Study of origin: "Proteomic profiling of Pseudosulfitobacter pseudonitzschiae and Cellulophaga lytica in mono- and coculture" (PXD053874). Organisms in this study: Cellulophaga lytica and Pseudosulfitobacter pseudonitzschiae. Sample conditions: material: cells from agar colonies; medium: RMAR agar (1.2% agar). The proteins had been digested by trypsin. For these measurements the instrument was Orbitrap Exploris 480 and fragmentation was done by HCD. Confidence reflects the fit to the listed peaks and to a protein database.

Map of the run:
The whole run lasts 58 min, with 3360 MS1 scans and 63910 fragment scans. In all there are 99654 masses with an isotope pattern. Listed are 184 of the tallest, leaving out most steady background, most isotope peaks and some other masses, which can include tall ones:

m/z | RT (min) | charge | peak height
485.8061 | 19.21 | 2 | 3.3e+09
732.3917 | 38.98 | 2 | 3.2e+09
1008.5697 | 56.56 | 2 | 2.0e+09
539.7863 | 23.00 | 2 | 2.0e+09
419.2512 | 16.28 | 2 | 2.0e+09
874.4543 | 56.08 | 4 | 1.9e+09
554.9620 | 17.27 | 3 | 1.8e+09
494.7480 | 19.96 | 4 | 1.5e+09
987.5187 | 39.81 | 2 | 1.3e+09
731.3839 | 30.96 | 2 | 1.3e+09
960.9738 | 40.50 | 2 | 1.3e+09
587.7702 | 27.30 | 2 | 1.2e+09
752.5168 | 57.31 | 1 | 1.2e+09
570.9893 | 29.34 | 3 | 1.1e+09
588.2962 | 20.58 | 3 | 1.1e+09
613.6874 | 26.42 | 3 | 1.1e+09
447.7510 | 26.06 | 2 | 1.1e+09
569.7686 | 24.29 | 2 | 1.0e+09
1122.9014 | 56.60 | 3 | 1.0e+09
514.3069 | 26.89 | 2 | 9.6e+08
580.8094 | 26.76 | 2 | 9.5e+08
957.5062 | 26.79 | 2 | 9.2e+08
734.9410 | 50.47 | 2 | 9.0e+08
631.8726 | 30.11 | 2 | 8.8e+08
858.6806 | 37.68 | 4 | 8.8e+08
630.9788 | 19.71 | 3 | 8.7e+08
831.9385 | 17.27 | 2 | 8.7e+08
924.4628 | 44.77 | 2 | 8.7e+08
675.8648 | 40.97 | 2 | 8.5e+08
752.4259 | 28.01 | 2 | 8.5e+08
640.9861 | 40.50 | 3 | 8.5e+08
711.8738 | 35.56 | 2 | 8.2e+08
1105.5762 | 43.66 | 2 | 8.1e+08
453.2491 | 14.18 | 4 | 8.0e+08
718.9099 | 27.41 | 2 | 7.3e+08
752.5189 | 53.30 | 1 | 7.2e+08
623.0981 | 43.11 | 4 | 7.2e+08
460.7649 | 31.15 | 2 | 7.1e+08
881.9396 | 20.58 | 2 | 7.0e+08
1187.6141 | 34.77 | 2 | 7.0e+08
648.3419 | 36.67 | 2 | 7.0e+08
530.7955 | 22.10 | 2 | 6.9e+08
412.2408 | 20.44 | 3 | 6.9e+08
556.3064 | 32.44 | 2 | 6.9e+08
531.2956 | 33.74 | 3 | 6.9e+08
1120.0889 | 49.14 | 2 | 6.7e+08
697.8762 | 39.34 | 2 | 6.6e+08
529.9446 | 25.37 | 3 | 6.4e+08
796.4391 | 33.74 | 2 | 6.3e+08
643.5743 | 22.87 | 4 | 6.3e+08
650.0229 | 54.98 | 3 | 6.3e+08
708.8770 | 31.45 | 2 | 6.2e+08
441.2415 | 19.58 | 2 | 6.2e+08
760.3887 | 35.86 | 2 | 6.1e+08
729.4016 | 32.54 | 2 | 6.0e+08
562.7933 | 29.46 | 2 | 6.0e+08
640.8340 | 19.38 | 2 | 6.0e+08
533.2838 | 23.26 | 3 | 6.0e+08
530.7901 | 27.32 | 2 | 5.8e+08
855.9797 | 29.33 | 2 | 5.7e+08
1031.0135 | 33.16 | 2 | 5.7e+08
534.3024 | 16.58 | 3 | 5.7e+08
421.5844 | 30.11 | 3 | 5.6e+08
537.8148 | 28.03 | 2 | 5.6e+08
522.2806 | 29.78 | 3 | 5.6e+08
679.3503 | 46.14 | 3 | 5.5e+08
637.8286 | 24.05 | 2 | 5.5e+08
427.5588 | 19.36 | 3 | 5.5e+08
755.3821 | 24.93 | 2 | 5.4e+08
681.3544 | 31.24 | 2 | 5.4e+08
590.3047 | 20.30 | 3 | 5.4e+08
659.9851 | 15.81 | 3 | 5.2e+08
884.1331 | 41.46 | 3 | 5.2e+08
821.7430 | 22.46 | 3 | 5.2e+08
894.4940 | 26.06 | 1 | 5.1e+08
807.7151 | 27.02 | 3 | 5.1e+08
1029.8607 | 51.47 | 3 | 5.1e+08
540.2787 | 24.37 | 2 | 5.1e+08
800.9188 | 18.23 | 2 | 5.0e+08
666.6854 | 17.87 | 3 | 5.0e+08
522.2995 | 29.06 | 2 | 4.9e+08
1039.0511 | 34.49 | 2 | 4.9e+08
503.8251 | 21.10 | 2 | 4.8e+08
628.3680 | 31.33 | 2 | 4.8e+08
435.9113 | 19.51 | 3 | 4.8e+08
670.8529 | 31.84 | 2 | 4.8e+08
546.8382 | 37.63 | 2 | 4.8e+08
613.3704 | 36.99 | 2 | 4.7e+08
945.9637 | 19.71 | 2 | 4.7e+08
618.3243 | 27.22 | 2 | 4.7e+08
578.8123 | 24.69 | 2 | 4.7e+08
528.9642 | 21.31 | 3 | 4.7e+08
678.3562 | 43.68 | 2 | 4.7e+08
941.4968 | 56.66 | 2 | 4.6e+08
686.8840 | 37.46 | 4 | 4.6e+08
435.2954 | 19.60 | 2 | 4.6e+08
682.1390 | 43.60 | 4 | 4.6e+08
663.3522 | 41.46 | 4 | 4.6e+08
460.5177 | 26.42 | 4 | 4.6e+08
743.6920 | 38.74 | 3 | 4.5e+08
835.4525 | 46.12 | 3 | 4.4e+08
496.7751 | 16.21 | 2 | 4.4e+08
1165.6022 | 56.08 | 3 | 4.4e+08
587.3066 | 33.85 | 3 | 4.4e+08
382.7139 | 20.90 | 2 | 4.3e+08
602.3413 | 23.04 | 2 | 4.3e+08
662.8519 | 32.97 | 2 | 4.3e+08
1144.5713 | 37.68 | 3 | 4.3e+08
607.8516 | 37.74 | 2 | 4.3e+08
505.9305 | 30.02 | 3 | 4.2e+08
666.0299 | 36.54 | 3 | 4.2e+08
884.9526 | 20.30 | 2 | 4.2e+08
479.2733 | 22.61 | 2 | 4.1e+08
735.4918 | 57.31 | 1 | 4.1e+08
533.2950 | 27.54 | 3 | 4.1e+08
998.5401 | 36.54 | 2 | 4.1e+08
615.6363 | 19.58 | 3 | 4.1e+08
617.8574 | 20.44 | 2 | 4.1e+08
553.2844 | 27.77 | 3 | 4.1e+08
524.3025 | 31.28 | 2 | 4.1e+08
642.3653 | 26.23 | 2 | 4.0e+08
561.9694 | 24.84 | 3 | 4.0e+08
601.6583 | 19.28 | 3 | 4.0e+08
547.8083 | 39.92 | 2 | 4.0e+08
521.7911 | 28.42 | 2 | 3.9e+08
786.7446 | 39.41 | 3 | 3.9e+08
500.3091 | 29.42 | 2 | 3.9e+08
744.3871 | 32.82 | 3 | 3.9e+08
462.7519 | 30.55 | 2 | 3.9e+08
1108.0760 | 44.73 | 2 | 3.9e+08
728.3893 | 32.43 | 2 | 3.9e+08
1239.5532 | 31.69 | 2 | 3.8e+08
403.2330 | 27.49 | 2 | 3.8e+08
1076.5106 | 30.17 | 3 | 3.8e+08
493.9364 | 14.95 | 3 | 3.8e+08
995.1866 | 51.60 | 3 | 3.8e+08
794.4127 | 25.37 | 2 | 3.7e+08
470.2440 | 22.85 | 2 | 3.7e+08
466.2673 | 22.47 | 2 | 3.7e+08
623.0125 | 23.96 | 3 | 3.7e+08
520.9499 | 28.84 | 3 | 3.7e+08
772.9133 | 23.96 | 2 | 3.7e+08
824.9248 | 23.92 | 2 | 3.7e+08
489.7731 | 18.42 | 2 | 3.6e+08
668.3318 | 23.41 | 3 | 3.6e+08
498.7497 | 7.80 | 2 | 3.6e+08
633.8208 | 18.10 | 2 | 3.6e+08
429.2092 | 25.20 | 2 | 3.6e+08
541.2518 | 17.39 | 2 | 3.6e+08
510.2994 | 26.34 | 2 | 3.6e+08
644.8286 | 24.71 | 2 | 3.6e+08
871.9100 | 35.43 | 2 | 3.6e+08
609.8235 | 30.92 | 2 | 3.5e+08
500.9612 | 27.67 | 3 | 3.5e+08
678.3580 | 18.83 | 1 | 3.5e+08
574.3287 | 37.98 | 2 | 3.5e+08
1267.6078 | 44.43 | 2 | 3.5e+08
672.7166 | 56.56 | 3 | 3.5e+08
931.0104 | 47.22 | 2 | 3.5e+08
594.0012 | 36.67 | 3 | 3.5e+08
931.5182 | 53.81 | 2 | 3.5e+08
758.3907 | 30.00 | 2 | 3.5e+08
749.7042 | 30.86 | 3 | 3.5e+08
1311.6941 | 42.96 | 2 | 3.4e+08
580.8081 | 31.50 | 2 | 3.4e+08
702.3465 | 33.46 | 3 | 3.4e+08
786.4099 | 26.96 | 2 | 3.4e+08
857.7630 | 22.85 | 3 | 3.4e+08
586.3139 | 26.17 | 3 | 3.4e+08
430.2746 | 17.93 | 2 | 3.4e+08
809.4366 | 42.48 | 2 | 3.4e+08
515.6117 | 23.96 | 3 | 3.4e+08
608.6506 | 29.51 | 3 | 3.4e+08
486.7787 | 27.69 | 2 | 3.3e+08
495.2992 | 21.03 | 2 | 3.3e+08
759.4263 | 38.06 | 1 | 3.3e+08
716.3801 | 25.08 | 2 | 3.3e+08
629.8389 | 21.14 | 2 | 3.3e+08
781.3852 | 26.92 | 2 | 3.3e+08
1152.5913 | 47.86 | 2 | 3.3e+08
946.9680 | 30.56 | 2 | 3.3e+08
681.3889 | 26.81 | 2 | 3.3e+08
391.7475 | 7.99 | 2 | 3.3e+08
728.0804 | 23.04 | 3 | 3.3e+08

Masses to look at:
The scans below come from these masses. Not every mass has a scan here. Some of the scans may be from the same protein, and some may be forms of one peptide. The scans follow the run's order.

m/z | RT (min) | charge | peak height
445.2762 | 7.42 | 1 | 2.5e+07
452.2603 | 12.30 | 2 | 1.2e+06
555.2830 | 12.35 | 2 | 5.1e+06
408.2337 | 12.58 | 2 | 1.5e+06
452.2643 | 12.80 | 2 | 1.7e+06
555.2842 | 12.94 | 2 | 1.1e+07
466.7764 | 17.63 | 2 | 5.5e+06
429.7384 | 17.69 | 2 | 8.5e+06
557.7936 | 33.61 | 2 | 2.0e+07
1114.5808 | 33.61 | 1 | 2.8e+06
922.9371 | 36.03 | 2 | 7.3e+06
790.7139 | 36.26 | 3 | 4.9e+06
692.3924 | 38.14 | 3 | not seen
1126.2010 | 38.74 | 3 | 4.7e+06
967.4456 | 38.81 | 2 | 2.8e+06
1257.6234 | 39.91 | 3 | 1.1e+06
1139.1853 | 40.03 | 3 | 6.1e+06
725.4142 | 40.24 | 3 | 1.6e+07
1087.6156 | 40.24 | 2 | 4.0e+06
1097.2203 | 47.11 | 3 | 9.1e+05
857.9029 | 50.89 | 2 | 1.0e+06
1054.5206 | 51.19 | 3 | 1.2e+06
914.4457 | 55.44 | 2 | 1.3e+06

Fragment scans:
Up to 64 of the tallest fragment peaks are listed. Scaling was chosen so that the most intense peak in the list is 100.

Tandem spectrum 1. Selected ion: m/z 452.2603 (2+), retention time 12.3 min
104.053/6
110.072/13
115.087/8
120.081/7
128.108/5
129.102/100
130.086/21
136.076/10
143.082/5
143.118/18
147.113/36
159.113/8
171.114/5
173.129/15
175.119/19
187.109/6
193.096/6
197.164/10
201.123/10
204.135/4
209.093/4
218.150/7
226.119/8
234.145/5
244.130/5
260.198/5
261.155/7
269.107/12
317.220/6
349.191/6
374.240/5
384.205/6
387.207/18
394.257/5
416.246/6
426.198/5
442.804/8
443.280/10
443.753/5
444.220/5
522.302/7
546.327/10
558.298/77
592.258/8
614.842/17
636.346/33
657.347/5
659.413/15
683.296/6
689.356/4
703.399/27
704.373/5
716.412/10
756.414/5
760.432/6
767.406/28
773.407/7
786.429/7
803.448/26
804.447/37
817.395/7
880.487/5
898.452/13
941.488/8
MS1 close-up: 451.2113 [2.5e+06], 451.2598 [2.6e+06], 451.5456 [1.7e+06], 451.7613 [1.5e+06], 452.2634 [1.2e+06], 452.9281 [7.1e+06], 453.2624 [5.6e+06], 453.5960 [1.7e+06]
Labelled peaks:
129.102: y1-H2O+
804.447: y7+
147.113: y1+
703.399: y6+
130.086: y1-NH3+
173.129: a2+
201.123: b2+
786.429: y7-H2O+
260.198: y2+
426.198: b4-H2O+
443.753: precursor-NH3++
First choice: VTNETVLK [very strong]

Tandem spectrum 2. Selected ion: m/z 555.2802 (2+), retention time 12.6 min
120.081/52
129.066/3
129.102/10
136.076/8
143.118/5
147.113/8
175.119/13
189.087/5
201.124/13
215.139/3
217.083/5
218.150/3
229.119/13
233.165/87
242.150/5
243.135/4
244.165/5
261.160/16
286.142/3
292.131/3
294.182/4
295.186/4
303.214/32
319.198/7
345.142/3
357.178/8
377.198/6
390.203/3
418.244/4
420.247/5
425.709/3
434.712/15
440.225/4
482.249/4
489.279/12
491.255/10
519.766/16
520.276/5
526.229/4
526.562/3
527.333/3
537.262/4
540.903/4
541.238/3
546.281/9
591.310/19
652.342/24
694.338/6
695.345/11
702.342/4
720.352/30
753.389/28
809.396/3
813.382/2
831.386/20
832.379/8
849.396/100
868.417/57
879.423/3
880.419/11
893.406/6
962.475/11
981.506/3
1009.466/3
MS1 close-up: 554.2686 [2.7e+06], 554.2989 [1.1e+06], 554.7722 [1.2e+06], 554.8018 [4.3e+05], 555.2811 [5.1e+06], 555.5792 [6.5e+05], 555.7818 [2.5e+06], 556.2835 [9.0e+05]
Labelled peaks:
868.417: y7+
303.214: y2+
753.389: y6+
652.342: y5+
519.766: y9++
434.712: y7++
175.119: y1+
489.279: y4+
491.255: y8++
546.281: precursor-H2O++
357.178: b4+
136.076: imm. Y
377.198: y6++
242.150: b3+
418.244: y3+
482.249: y8-H2O++
129.066: b2+
425.709: y7-H2O++
286.142: internal-GID
981.506: y8+
First choice: AGIDTYADKR [strong]
Probable co-eluting peptide: FIEEGNTTAK (2+), giving y1+ 147.113, y2+ 218.150, b2+ 261.160, y3+ 319.198, b3+ 390.203, y4+ 420.247, y6+ 591.310, y7+ 720.352, y8+ 849.396, y9+ 962.475

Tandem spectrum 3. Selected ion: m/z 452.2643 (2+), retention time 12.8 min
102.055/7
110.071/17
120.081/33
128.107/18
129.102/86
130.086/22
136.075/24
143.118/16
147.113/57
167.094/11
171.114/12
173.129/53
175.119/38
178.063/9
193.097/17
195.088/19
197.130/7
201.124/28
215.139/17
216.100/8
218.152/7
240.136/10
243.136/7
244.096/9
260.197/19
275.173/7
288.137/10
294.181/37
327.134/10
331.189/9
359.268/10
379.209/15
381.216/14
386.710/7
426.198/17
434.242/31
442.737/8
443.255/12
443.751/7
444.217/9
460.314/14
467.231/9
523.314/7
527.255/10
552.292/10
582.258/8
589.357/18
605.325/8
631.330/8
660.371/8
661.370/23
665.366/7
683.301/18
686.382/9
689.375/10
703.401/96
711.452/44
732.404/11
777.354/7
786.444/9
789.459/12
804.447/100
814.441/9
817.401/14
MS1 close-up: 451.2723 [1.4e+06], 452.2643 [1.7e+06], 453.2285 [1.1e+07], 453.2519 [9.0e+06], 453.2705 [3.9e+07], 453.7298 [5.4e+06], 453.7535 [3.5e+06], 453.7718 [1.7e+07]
The same precursor as scan 1. Recurring here: scan 1's b2+, y1+, y2+, y6+ and y7+.
Labelled peaks:
804.447: y7+
703.401: y6+
129.102: y1-H2O+
147.113: y1+
173.129: a2+
201.124: b2+
130.086: y1-NH3+
260.197: y2+
589.357: y5+
426.198: b4-H2O+
460.314: y4+
443.255: precursor-H2O++
359.268: y3+
527.255: b5-H2O+
686.382: y6-NH3+
786.444: y7-H2O+
244.096: internal-NE
216.100: internal-TN
102.055: imm. E
443.751: precursor-NH3++
First choice: VTNETVLK [very strong]

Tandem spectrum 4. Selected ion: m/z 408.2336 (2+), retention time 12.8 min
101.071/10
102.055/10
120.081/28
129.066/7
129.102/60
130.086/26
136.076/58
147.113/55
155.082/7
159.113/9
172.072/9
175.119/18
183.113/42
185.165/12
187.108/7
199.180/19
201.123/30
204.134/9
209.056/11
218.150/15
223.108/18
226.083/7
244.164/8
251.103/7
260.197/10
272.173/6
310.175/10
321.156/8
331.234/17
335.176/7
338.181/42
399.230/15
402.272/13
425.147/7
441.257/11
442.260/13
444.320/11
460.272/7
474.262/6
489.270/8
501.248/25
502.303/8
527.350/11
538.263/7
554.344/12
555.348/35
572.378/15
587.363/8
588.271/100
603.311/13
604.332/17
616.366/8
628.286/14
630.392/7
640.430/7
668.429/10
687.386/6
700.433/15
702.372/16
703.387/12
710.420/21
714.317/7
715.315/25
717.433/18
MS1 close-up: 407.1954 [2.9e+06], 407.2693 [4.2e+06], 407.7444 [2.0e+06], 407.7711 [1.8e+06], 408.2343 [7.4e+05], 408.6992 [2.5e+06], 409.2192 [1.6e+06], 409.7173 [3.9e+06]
Labelled peaks:
129.102: y1-H2O+
147.113: y1+
130.086: y1-NH3+
331.234: y3+
399.230: precursor-H2O++
402.272: y4+
101.071: a1+
260.197: y2+
616.366: y6+
538.263: b6-H2O+
First choice: QADVAALK [strong]

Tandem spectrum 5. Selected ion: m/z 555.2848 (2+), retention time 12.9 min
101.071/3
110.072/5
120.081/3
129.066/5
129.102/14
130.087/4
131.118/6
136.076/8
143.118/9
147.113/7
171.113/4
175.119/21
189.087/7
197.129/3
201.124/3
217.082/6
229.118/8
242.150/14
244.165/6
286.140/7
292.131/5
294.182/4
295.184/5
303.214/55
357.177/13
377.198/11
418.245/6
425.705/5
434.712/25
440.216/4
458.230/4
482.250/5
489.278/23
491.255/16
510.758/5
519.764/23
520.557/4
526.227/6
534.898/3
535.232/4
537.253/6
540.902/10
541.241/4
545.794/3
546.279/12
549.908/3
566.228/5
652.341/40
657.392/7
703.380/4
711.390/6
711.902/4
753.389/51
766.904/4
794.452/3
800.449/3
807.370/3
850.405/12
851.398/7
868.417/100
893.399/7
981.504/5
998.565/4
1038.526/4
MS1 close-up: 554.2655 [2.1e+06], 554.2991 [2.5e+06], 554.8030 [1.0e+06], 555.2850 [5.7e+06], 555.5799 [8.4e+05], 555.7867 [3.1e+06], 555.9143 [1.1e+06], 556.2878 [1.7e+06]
The same precursor as scan 2 and at about the same time. Shared peaks include scan 2's y5+, y6+, y6++, y7+, y7++, y8+, y8++ and y9++.
Labelled peaks:
868.417: y7+
303.214: y2+
753.389: y6+
652.341: y5+
434.712: y7++
519.764: y9++
489.278: y4+
175.119: y1+
491.255: y8++
242.150: b3+
357.177: b4+
546.279: precursor-H2O++
850.405: y7-H2O+
377.198: y6++
143.118: internal-GI-CO
229.118: internal-ID
136.076: imm. Y
286.140: internal-GID
189.087: internal-DT-CO
851.398: y7-NH3+
217.082: internal-DT
418.245: y3+
510.758: y9-H2O++
129.066: b2+
425.705: y7-H2O++
981.504: y8+
482.250: y8-H2O++
440.216: b5-H2O+
1038.526: y9+
171.113: internal-GI
101.071: a2+
201.124: internal-ID-CO
First choice: AGIDTYADKR [very strong]

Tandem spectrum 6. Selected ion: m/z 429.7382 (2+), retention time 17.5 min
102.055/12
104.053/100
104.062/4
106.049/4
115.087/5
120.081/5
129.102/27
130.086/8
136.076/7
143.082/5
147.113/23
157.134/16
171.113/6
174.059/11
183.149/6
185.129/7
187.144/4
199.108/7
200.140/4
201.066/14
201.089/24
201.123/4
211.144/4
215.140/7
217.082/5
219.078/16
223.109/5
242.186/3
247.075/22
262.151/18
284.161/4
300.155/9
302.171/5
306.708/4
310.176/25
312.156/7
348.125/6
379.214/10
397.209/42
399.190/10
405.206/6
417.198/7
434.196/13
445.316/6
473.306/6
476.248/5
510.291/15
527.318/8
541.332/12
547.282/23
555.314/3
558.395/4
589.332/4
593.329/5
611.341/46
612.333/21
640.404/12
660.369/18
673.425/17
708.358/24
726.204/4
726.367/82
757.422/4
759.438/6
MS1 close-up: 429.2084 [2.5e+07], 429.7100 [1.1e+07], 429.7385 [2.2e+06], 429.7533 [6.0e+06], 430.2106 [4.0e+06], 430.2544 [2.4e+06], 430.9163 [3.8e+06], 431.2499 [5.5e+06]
Labelled peaks:
547.282: y5+
660.369: y6+
262.151: y2+
434.196: y4+
379.214: y7++
199.108: b2+
171.113: a2+
757.422: y7+
First choice: TPLLGDSR [strong]
Probable co-eluting peptide: MDTLSYK (2+), giving y1+ 147.113, b2+ 247.075, y2+ 310.176, b3+ 348.125, y3+ 397.209, y4+ 510.291, y5+ 611.341, y6+ 726.367

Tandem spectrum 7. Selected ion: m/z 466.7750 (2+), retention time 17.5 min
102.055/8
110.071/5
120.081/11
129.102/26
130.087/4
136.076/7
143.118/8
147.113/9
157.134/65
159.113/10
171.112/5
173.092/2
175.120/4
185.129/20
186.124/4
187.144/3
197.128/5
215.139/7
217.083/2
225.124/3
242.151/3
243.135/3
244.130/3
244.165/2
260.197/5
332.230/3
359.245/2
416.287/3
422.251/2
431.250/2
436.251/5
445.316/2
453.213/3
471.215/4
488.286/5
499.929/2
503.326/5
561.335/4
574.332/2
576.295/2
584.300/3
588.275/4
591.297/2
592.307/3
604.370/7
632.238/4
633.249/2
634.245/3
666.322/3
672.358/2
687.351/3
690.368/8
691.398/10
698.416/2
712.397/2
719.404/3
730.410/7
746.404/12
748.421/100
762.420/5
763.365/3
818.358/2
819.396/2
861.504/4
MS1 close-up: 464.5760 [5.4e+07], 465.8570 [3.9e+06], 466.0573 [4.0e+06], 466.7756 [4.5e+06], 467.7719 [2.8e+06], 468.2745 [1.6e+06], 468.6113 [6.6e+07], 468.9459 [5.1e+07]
Labelled peaks:
748.421: y8+
157.134: a2+
129.102: y1-H2O+
185.129: b2+
691.398: y7+
147.113: y1+
143.118: internal-LG-CO
604.370: y6+
730.410: y8-H2O+
260.197: y2+
171.112: internal-LG
503.326: y5+
130.087: y1-NH3+
861.504: y9+
242.151: b3+
244.130: internal-SGV
416.287: y4+
422.251: y9-H2O++
431.250: y9++
First choice: ALGSTSGVLK [very strong]

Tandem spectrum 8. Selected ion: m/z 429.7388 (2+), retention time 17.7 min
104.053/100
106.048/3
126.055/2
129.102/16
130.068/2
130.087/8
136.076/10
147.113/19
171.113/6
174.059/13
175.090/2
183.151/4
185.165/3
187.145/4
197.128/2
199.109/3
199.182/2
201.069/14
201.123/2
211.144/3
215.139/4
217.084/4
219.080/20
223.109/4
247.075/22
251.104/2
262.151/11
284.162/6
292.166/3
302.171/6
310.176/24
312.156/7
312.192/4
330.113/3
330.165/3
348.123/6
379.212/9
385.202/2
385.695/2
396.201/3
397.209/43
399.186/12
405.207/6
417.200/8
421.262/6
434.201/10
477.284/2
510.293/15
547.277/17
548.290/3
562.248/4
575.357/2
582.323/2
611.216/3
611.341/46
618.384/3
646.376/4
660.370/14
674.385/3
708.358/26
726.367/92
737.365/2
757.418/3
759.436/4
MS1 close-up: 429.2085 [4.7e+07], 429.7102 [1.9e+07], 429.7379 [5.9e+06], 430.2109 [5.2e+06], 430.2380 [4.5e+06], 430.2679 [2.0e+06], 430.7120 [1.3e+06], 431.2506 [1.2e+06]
The same precursor as scan 6 and at about the same time. Recurring here: scan 6's b2+, y2+, y4+, y5+, y6+, y7+ and y7++.
Labelled peaks:
547.277: y5+
660.370: y6+
262.151: y2+
434.201: y4+
379.212: y7++
171.113: a2+
312.192: b3+
199.109: b2+
757.418: y7+
First choice: TPLLGDSR [strong]
Probable co-eluting peptide: MDTLSYK (2+), giving y1+ 147.113, b2+ 247.075, y2+ 310.176, b3+ 348.123, y3+ 397.209, y4+ 510.293, y5+ 611.341, y6+ 726.367

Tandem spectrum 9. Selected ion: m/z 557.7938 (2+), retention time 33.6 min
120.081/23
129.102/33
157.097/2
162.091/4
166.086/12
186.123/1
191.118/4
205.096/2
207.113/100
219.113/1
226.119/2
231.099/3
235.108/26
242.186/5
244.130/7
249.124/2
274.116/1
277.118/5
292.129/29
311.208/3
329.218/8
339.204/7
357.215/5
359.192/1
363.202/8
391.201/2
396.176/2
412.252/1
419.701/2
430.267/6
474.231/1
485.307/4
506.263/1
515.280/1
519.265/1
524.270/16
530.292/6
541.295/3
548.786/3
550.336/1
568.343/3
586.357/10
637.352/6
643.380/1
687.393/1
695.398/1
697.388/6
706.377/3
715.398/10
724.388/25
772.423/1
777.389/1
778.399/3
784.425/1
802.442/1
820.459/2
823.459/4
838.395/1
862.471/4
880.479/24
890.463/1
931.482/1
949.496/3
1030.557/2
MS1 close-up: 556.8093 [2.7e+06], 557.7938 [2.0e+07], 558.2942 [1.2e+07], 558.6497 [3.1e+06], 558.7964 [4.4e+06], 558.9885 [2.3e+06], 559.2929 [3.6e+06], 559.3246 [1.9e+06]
Labelled peaks:
207.113: a2+
129.102: internal-GV-CO
292.129: b3+
235.108: b2+
724.388: y6+
880.479: y8+
120.081: imm. F
524.270: y4+
166.086: y1+
329.218: internal-SLK
363.202: a4+
244.130: internal-GVS
430.267: internal-SLKT
637.352: y5+
242.186: internal-LK
277.118: y2-H2O+
357.215: internal-GVSL
862.471: y8-H2O+
823.459: y7+
706.377: y6-H2O+
548.786: precursor-H2O++
231.099: internal-TE
949.496: b9+
311.208: internal-SLK-H2O
157.097: internal-GV
820.459: b8+
226.119: internal-GVS-H2O
391.201: b4+
396.176: y3+
205.096: internal-FG
802.442: b8-H2O+
506.263: y4-H2O+
931.482: b9-H2O+
359.192: internal-KTE
274.116: b3-H2O+
First choice: SFGVSLKTEF [very strong]

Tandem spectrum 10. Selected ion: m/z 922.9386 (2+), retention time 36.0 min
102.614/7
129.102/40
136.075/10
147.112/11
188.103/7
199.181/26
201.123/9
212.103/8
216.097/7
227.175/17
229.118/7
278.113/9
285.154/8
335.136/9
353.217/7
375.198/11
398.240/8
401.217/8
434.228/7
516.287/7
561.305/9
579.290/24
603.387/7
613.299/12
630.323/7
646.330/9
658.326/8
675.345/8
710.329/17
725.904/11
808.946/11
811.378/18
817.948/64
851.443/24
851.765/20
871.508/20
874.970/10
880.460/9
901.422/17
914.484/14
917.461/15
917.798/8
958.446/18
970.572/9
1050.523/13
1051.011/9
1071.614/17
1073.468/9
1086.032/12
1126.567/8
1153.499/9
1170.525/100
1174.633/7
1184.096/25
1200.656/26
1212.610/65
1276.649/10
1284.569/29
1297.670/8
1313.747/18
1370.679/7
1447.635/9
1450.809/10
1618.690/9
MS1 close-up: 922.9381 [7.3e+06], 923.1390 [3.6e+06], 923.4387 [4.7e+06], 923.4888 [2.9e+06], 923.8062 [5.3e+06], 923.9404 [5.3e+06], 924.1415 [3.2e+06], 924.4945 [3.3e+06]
Labelled peaks:
1170.525: y10+
129.102: y1-H2O+
1284.569: y11+
199.181: a2+
579.290: y5+
811.378: y7+
958.446: y8+
710.329: y6+
227.175: b2+
375.198: y3+
147.112: y1+
136.075: imm. Y
1073.468: y9+
335.136: internal-GNY
1618.690: y14+
1447.635: y12+
1153.499: y10-NH3+
561.305: b5+
675.345: b6+
658.326: b6-NH3+
398.240: b4+
285.154: internal-LGN
First choice: LLGNYNPDFTMGFNNK [very strong]

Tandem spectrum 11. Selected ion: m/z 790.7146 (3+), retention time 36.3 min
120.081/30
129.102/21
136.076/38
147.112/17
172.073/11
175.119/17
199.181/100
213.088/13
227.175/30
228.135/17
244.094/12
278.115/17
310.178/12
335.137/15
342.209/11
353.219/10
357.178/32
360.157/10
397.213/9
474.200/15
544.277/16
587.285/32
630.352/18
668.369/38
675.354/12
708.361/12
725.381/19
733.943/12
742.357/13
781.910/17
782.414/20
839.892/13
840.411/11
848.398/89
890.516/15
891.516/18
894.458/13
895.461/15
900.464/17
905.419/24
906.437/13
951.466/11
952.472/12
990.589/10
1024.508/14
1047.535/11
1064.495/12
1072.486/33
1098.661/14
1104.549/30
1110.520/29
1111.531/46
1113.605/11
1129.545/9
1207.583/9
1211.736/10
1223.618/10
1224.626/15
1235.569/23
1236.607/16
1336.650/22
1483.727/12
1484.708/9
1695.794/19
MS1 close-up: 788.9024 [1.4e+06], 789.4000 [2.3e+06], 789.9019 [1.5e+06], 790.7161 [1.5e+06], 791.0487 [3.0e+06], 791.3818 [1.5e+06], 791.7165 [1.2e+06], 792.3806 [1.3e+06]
Against scan 10, the neutral mass is about 525.26 Da heavier. The peaks in common include that scan's b2+, b6+ and y1+. Shifted by that mass: scan 10's y3+ to 900.464 (y7+ here), y5+ to 1104.549 (y9+ here), y6+ to 1235.569 (y10+ here), y7+ to 1336.650 (y11+ here), y8+ to 1483.727 (y12+ here).
Labelled peaks:
199.181: a2+
848.398: y14++
136.076: imm. Y
1072.486: y18++
1104.549: y9+
227.175: b2+
120.081: imm. F
905.419: y15++
1235.569: y10+
1336.650: y11+
129.102: y1-H2O+
1695.794: y14+
147.112: y1+
278.115: internal-NY
900.464: y7+
544.277: y4+
474.200: internal-NPDF
335.137: internal-GNY
213.088: internal-PD
742.357: y12++
839.892: y14-NH3++
675.354: b6+
1483.727: y12+
310.178: y2+
1047.535: y8+
172.073: internal-GN
360.157: internal-PDF
397.213: y3+
First choice: LLGNYNPDFTMGFNNKFSYK [very strong]

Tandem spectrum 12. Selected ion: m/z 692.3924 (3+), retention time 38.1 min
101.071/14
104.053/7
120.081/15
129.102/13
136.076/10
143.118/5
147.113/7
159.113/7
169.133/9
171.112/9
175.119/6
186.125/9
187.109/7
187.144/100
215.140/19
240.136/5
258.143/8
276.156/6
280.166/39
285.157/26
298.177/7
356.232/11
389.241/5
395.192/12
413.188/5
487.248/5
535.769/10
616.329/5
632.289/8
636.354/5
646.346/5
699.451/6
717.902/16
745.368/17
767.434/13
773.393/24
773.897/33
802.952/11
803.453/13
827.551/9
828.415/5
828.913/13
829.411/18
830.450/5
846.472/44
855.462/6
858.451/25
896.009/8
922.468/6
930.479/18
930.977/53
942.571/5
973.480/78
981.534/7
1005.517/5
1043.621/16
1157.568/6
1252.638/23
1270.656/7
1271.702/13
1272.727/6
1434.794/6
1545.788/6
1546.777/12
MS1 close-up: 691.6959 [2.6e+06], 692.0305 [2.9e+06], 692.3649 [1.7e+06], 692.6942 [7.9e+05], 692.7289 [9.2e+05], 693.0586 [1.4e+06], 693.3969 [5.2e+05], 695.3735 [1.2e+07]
Labelled peaks:
846.472: y15++
285.157: b3+
717.902: y12++
1043.621: y9+
803.453: y14++ 13C
767.434: y13++
802.952: y14++
356.232: y3-NH3+
136.076: imm. Y
171.112: b2+
827.551: y7+
258.143: internal-VSA
896.009: y16++
981.534: y18++
1434.794: y12+
175.119: y1+
699.451: y6+
942.571: y8+
240.136: internal-VSA-H2O
143.118: a2+
First choice: LGNVSAVYDITDKLNVVVR [very strong]

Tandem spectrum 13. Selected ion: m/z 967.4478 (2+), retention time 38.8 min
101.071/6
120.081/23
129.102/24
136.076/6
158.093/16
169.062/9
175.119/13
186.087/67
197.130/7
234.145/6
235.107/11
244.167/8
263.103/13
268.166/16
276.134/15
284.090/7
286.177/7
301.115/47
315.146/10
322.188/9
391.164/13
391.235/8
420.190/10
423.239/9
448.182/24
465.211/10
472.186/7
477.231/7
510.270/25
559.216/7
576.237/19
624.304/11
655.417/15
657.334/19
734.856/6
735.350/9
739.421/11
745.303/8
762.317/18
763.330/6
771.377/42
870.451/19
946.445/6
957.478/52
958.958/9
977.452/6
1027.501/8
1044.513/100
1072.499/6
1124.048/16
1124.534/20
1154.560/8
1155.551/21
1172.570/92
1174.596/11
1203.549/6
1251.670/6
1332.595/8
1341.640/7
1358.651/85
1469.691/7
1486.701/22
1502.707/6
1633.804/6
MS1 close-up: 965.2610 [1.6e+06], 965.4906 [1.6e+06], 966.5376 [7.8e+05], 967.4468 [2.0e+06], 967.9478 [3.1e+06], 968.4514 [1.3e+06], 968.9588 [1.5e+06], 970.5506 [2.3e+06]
Labelled peaks:
1044.513: y9+
1172.570: y10+
1358.651: y11+
186.087: b2+
957.478: y8+
301.115: b3+
771.377: y6+
510.270: y4+
448.182: b4+
120.081: imm. F
1486.701: y12+
1155.551: y10-NH3+
870.451: y7+
576.237: b5+
657.334: y5+
762.317: b6+
158.093: a2+
276.134: internal-FQ
391.164: internal-DFQ
263.103: internal-DF
175.119: y1+
235.107: internal-FS
420.190: a4+
315.146: internal-QW
169.062: b2-NH3+
735.350: y12-NH3++
322.188: y2+
423.239: y3+
745.303: b6-NH3+
1154.560: y10-H2O+
1027.501: y9-NH3+
1341.640: y11-NH3+
1469.691: y12-NH3+
284.090: b3-NH3+
559.216: b5-NH3+
734.856: y12-H2O++
101.071: imm. Q
First choice: NADFQWQSSVNFSTFR [very strong]

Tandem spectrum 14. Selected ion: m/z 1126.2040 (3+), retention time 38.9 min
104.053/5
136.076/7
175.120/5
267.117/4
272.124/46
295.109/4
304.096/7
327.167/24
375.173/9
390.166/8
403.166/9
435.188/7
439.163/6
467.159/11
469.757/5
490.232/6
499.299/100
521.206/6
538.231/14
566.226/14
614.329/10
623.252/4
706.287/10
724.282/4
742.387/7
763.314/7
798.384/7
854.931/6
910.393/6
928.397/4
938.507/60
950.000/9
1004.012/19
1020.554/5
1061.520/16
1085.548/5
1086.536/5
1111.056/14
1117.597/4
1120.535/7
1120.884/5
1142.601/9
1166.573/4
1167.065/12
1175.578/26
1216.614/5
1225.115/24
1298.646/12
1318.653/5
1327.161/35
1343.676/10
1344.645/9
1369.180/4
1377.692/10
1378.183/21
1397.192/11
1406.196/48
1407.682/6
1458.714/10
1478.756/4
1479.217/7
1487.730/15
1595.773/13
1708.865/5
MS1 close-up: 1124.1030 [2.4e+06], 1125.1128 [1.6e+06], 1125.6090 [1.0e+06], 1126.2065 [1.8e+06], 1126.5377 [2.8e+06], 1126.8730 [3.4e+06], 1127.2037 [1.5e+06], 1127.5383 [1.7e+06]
Labelled peaks:
499.299: y4+
938.507: y8+
1406.196: y26++
272.124: b3+
1327.161: y24++
1175.578: y21++
1225.115: y22++
1378.183: y25++ 13C
1004.012: y18++
1061.520: y19++
1487.730: y27++
1111.056: y20++
566.226: b5+
1595.773: y14+
1298.646: y23++
1167.065: y21-NH3++
1397.192: y26-H2O++
467.159: internal-GDMY
1458.714: y13+
1377.692: y25++
1343.676: y12+
614.329: y5+
706.287: b7-H2O+
403.166: b4+
375.173: a4+
1142.601: y10+
304.096: internal-GDM
1479.217: y27-NH3++
1120.535: precursor-NH3+++
136.076: imm. Y
742.387: y6+
798.384: y14++
763.314: b8-H2O+
854.931: y15++
175.120: y1+
1318.653: y24-NH3++
1216.614: y22-NH3++
1708.865: y15+
104.053: imm. M
469.757: y8++
928.397: b9+
1369.180: y25-NH3++
1166.573: y21-H2O++
623.252: b6+
First choice: VGDMYGTGFVEVDGQILHDSNGFPVQDPNLR [very strong]

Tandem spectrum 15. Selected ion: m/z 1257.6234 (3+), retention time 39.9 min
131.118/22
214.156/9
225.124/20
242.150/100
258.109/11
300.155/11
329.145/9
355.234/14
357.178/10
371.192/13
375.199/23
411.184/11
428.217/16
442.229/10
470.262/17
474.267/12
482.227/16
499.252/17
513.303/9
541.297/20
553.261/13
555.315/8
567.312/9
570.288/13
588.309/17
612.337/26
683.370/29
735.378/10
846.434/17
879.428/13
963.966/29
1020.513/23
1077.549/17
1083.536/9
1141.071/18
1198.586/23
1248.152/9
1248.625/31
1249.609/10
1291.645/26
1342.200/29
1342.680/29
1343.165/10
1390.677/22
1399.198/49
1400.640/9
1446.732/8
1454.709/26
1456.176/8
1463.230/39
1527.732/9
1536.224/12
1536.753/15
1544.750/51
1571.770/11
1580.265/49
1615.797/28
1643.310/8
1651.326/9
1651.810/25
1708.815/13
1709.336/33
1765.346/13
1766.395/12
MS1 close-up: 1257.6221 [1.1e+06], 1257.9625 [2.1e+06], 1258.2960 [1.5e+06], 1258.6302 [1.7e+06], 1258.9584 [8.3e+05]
Labelled peaks:
242.150: b2+
1544.750: y29++
1580.265: y30++
1399.198: y27++
1463.230: y28++
1248.625: b23-H2O++
683.370: b7+
963.966: y19++
1615.797: y31++
1454.709: y28-NH3++
612.337: b6+
1291.645: y25++
375.199: y4+
1198.586: y23++
1020.513: y20++
1390.677: y27-NH3++
225.124: b2-NH3+
541.297: b5+
1141.071: y22++
846.434: b8+
470.262: b4+
588.309: y6+
428.217: internal-QLDA
355.234: b3+
1765.346: y34++
879.428: y9+
371.192: internal-LDAA
1708.815: y33++
1536.224: y29-NH3++
474.267: y5+
1571.770: y30-NH3++
300.155: internal-LDA
258.109: internal-DAA
735.378: y7+
357.178: internal-QLD
513.303: a5+
1248.152: y24++
1083.536: y11+
329.145: internal-DAAA
214.156: a2+
1651.326: y32++
1446.732: b27++
First choice: LQLDAAAYQNTSVDQIISRPISESSGFGSFNVNGGK [very strong]

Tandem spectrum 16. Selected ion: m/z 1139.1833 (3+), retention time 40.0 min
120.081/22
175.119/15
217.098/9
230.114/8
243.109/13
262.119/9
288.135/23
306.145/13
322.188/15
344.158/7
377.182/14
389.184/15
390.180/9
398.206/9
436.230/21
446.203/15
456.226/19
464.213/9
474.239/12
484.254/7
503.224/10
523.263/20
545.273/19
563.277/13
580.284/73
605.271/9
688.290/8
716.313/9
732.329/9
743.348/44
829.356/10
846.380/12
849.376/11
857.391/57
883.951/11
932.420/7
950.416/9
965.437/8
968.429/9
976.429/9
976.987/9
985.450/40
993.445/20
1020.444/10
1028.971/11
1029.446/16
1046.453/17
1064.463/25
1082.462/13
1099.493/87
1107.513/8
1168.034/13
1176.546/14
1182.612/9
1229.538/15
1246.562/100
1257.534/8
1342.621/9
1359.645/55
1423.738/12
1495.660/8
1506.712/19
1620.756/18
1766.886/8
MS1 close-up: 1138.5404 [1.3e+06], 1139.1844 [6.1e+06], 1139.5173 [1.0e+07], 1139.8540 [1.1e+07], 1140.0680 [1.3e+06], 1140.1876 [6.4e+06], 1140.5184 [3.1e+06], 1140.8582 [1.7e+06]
Labelled peaks:
1246.562: y10+
1099.493: y9+
580.284: y5+
857.391: y7+
1359.645: y11+
743.348: y6+
985.450: y8+
1064.463: b11+
288.135: b3-H2O+
120.081: imm. F
436.230: y3+
523.263: y4+
545.273: b6-H2O+
1506.712: y12+
1620.756: y13+
1046.453: b11-H2O+
389.184: internal-PYQ
1229.538: y10-NH3+
446.203: b5-H2O+
322.188: y2+
175.119: y1+
377.182: b4+
1176.546: y19++
1168.034: y19-NH3++
563.277: b6+
306.145: b3+
1082.462: y9-NH3+
243.109: internal-QN
849.376: b9+
503.224: internal-NPYQ
464.213: b5+
968.429: y8-NH3+
217.098: b2-H2O+
732.329: internal-PYQNTQ
262.119: internal-NF
390.180: internal-QNF
1342.621: y11-NH3+
950.416: b10+
230.114: internal-TQ
344.158: internal-QNT
932.420: b10-H2O+
First choice: FSAASVGNDTNPYQNTQNFLFNQNYGSNFR [very strong]

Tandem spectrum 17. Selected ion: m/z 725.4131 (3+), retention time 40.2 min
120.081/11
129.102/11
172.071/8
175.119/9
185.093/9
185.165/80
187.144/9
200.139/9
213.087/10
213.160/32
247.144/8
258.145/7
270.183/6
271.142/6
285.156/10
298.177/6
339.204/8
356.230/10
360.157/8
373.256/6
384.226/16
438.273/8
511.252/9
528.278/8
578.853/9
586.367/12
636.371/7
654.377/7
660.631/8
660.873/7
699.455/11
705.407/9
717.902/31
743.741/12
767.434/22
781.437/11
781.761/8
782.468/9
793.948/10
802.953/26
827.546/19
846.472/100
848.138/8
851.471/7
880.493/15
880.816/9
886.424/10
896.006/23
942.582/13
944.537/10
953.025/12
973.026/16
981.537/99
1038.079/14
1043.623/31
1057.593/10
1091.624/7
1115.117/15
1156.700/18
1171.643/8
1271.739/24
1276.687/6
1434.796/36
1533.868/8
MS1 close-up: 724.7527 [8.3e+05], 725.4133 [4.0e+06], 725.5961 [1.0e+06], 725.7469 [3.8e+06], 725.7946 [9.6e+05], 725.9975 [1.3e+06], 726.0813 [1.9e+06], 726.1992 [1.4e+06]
Against scan 12, this peptide measures about 99.06 Da heavier. The peaks in common include scan 12's y9+, y12+, y12++, y13++, y14++, y15++, y16++ and y18++. Moved by the same mass: that scan's b2+ to 270.183 (b3+ here), b3+ to 384.226 (b4+ here).
Labelled peaks:
846.472: y15++
981.537: y18++
185.165: a2+
1434.796: y12+
213.160: b2+
1043.623: y9+
717.902: y12++
802.953: y14++
1271.739: y11+
896.006: y16++
767.434: y13++
827.546: y7+
1156.700: y10+
384.226: b4+
973.026: y18-NH3++
1038.079: y19++
942.582: y8+
586.367: y5+
953.025: y17++
699.455: y6+
285.156: internal-LGN
356.230: y3-NH3+
793.948: y14-H2O++
175.119: y1+
578.853: y10++
1533.868: y13+
172.071: internal-GN
258.145: internal-VSA
636.371: y11++
270.183: b3+
373.256: y3+
271.142: internal-GNV
First choice: VLGNVSAVYDITDKLNVVVR [very strong]

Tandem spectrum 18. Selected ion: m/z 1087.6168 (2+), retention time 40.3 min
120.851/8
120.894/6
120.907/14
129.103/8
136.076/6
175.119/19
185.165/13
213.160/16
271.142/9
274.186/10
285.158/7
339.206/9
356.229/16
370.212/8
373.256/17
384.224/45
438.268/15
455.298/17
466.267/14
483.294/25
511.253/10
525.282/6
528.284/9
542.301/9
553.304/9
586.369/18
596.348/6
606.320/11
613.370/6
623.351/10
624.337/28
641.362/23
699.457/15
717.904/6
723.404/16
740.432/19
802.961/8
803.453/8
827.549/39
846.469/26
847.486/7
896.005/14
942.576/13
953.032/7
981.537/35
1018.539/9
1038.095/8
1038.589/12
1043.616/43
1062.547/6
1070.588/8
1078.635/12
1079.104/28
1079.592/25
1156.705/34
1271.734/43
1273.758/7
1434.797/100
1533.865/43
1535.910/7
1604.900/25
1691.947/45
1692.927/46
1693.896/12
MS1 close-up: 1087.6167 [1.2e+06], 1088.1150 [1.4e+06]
The same neutral mass as scan 17, in a different charge state and at about the same time. Shared peaks include that scan's y12+, y12++, y13+, y14++, y15++, y16++, y17++ and y18++.
Labelled peaks:
1434.797: y12+
1691.947: y15+
384.224: b4+
1271.734: y11+
1533.865: y13+
1043.616: y9+
827.549: y7+
981.537: y18++
1156.705: y10+
1079.104: precursor-NH3++
624.337: b7-NH3+
846.469: y15++
1604.900: y14+
483.294: b5+
641.362: b7+
740.432: b8+
175.119: y1+
586.369: y5+
455.298: y4-NH3+
373.256: y3+
356.229: y3-NH3+
723.404: b8-NH3+
213.160: b2+
699.457: y6+
466.267: b5-NH3+
896.005: y16++
942.576: y8+
185.165: a2+
274.186: y2+
623.351: b7-H2O+
271.142: internal-GNV
553.304: b6-NH3+
802.961: y14++
285.158: internal-LGN
953.032: y17++
717.904: y12++
136.076: imm. Y
613.370: a7+
First choice: VLGNVSAVYDITDKLNVVVR [very strong]

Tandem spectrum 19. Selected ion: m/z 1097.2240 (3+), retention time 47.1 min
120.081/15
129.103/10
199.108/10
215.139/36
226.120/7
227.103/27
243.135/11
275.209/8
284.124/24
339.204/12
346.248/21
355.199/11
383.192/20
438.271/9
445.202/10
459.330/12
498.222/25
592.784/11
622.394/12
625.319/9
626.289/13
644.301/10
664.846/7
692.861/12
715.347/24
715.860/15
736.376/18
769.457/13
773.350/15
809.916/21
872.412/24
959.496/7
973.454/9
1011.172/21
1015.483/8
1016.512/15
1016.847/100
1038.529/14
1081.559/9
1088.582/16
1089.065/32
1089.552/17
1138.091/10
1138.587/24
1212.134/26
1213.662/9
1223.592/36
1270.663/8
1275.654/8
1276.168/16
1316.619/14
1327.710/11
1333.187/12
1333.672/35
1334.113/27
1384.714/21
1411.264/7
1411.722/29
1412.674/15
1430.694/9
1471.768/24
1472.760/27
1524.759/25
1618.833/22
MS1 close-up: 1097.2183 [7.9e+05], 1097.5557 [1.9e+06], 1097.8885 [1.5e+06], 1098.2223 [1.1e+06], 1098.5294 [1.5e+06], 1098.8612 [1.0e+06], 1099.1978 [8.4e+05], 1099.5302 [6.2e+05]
Labelled peaks:
215.139: a2+
1472.760: y15+ 13C
498.222: internal-PEGVD
1471.768: y15+
284.124: internal-PEG
1138.587: y23++ 13C
1618.833: y16+
1384.714: y14+
809.916: y16++
346.248: y3+
383.192: internal-PEGV
736.376: y15++
1016.512: y30+++
120.081: imm. F
769.457: y6+
459.330: y4+
622.394: y5+
692.861: y14++
1333.187: y26++
243.135: b2+
1327.710: y13+
1138.091: y23++
129.103: y1-H2O+
1213.662: y11+
625.319: b6+
1015.483: b9+
1270.663: y12+
1275.654: y25++
275.209: y2+
First choice: ELPEGVDQFVTGTANIFSGGGGSNSVFYIAKK [strong]

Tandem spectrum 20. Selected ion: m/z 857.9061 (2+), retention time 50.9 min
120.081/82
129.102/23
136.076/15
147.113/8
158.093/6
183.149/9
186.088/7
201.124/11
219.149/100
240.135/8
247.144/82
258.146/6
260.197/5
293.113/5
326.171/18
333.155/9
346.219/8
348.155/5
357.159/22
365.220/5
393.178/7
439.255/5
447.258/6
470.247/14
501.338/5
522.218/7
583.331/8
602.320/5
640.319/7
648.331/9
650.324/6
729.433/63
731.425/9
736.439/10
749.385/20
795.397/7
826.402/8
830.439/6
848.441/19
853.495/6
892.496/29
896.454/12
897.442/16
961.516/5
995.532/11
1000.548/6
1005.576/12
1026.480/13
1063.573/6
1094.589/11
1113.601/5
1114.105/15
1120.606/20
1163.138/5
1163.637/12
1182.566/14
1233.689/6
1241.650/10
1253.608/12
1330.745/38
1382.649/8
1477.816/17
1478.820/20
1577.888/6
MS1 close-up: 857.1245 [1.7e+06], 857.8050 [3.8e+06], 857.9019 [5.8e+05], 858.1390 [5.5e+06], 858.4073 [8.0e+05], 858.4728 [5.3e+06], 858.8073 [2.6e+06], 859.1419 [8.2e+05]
Labelled peaks:
120.081: imm. F
897.442: y7+
1182.566: y10+
1026.480: y8+
1253.608: y11+
333.155: b3+
1382.649: y12+
826.402: y6+
186.088: b2+
640.319: y5+
158.093: a2+
First choice: NAFEAGVEAWFFNGR [strong]

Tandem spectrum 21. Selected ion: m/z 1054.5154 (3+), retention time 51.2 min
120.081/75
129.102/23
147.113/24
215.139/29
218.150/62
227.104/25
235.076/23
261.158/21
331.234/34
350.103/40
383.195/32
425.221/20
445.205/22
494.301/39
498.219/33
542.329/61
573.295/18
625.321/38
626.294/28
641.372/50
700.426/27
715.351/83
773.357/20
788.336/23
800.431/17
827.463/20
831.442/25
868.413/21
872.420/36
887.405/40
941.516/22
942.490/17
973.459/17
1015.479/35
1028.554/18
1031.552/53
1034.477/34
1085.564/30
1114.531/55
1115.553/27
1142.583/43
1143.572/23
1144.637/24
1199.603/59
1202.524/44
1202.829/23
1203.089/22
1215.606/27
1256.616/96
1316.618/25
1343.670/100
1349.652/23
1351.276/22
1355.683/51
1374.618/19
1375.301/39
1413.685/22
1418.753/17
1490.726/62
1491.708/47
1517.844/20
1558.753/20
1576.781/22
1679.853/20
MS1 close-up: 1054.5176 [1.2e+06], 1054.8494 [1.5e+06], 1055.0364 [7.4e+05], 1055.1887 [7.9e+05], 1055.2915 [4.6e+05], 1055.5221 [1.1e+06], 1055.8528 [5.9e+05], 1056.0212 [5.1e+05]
Relative to scan 19, the neutral mass is about 128.13 Da lighter. The peaks in common include that scan's b6+ and b9+. Moved by the same mass: scan 19's y13+ to 1199.603 (y12+ here), y14+ to 1256.616 (y13+ here), y15+ to 1343.670 (y14+ here), y16+ to 1490.726 (y15+ here).
Labelled peaks:
1343.670: y14+
1256.616: y13+
120.081: imm. F
218.150: y2+
1490.726: y15+
1199.603: y12+
1114.531: b10+
641.372: y5+
1142.583: y11+
494.301: y4+
625.321: b6+
1015.479: b9+
331.234: y3+
498.219: internal-PEGVD
383.195: internal-PEGV
1085.564: y10+
215.139: a2+
1215.606: b11+
227.104: internal-PE
147.113: y1+
129.102: y1-H2O+
941.516: y8+
1203.089: y24-NH3++
868.413: b8+
261.158: internal-IF
1558.753: b15+
827.463: y7+
1028.554: y9+
First choice: ELPEGVDQFVTGTANIFSGGGGSNSVFYIAK [strong]

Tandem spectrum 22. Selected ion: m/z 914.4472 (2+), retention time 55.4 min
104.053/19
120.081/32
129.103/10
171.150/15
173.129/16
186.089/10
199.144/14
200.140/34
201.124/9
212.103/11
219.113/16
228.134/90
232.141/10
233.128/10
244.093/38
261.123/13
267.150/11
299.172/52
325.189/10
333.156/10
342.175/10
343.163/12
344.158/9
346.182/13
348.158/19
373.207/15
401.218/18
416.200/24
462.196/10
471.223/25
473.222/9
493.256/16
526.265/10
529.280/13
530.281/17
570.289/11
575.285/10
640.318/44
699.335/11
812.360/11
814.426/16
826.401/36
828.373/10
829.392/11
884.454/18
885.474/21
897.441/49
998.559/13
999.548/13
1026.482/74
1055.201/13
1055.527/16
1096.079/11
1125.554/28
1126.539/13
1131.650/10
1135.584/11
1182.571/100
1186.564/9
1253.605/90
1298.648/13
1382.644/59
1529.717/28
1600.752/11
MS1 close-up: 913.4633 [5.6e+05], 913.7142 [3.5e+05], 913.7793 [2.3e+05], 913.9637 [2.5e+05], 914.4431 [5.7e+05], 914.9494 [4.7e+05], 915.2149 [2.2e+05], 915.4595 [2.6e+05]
Relative to scan 20, the neutral mass is about 113.08 Da heavier. Recurring here: that scan's y5+, y6+, y7+, y8+, y10+, y11+ and y12+. Shifted by that mass: scan 20's b2+ to 299.172 (b3+ here).
Labelled peaks:
1182.571: y10+
1253.605: y11+
228.134: b2+
1026.482: y8+
1382.644: y12+
299.172: b3+
897.441: y7+
640.318: y5+
826.401: y6+
200.140: a2+
120.081: imm. F
1529.717: y13+
1125.554: y9+
348.158: internal-AFE
493.256: y4+
219.113: internal-AF
346.182: y3+
1600.752: y14+
232.141: y2+
462.196: internal-NAFE
575.285: b5+
333.156: internal-NAF
186.089: internal-NA
First choice: LNAFEAGVEAWFFNGR [very strong]

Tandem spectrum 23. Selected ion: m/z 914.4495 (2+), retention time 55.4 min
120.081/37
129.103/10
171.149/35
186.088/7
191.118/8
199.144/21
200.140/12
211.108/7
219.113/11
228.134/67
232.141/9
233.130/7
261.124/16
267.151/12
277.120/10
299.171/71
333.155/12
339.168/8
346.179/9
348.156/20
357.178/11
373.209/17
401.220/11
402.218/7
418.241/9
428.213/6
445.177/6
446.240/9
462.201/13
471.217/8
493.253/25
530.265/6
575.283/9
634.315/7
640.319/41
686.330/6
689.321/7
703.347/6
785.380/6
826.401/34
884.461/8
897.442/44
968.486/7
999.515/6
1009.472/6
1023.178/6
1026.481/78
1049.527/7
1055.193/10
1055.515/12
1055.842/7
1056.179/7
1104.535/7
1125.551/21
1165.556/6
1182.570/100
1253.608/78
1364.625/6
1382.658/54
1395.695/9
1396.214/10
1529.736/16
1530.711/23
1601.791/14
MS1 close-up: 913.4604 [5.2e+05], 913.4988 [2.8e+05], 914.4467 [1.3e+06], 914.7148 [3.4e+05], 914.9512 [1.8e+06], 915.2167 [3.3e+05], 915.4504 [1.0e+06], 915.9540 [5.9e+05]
Same precursor as scan 22 and at about the same time. The peaks in common include scan 22's y5+, y6+, y7+, y8+, y9+, y10+, y11+ and y12+.
Labelled peaks:
1182.570: y10+
1026.481: y8+
1253.608: y11+
299.171: b3+
228.134: b2+
1382.658: y12+
897.442: y7+
640.319: y5+
120.081: imm. F
826.401: y6+
493.253: y4+
1125.551: y9+
348.156: internal-AFE
462.201: internal-NAFE
333.155: internal-NAF
200.140: a2+
219.113: internal-AF
357.178: internal-EAGV
277.120: internal-FE
232.141: y2+
575.283: b5+
446.240: b4+
191.118: internal-AF-CO
186.088: internal-NA
211.108: b2-NH3+
1165.556: y10-NH3+
785.380: b8-NH3+
703.347: b7+
First choice: LNAFEAGVEAWFFNGR [very strong]

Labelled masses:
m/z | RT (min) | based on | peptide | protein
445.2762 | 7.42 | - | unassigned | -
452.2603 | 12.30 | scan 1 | VTNETVLK | TonB-dependent receptor plug (F0RHT4)
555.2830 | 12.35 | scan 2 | AGIDTYADKR | TonB-dependent receptor plug (F0RHT4)
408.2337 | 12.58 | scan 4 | QADVAALK | TonB-dependent receptor plug (F0RHT4)
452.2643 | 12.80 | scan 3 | VTNETVLK | TonB-dependent receptor plug (F0RHT4)
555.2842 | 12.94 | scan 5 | AGIDTYADKR | TonB-dependent receptor plug (F0RHT4)
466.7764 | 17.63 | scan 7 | ALGSTSGVLK | TonB-dependent receptor plug (F0RHT4)
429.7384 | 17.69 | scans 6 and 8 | TPLLGDSR | TonB-dependent receptor plug (F0RHT4)
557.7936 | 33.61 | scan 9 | SFGVSLKTEF | TonB-dependent receptor plug (F0RHT4)
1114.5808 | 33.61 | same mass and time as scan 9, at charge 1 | SFGVSLKTEF | TonB-dependent receptor plug (F0RHT4)
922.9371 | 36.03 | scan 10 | LLGNYNPDFTMGFNNK | TonB-dependent receptor plug (F0RHT4)
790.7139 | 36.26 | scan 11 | LLGNYNPDFTMGFNNKFSYK | TonB-dependent receptor plug (F0RHT4)
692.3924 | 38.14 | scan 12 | LGNVSAVYDITDKLNVVVR | TonB-dependent receptor plug (F0RHT4)
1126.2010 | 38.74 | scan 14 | VGDMYGTGFVEVDGQILHDSNGFPVQDPNLR | TonB-dependent receptor plug (F0RHT4)
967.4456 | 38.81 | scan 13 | NADFQWQSSVNFSTFR | TonB-dependent receptor plug (F0RHT4)
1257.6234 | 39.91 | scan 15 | LQLDAAAYQNTSVDQIISRPISESSGFGSFNVNGGK | TonB-dependent receptor plug (F0RHT4)
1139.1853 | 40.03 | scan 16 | FSAASVGNDTNPYQNTQNFLFNQNYGSNFR | TonB-dependent receptor plug (F0RHT4)
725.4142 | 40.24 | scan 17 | VLGNVSAVYDITDKLNVVVR | TonB-dependent receptor plug (F0RHT4)
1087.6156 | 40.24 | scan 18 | VLGNVSAVYDITDKLNVVVR | TonB-dependent receptor plug (F0RHT4)
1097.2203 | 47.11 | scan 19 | ELPEGVDQFVTGTANIFSGGGGSNSVFYIAKK | TonB-dependent receptor plug (F0RHT4)
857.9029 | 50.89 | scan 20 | NAFEAGVEAWFFNGR | TonB-dependent receptor plug (F0RHT4)
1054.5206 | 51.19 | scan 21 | ELPEGVDQFVTGTANIFSGGGGSNSVFYIAK | TonB-dependent receptor plug (F0RHT4)
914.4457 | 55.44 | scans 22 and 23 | LNAFEAGVEAWFFNGR | TonB-dependent receptor plug (F0RHT4)

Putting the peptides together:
- Scans 1, 2, 3, 4, 5, 6, 7, 8, 9, 10, 11, 12, 13, 14, 15, 16, 17, 18, 19, 20, 21, 22 and 23: 18 peptides of TonB-dependent receptor plug (Celly_1371, F0RHT4). These scans cover residues 455-462, 501-530, 610-617, 687-724, 733-784, 801-816, 821-852, 856-906, 928-937 and 1063-1072 of its 1072 residues.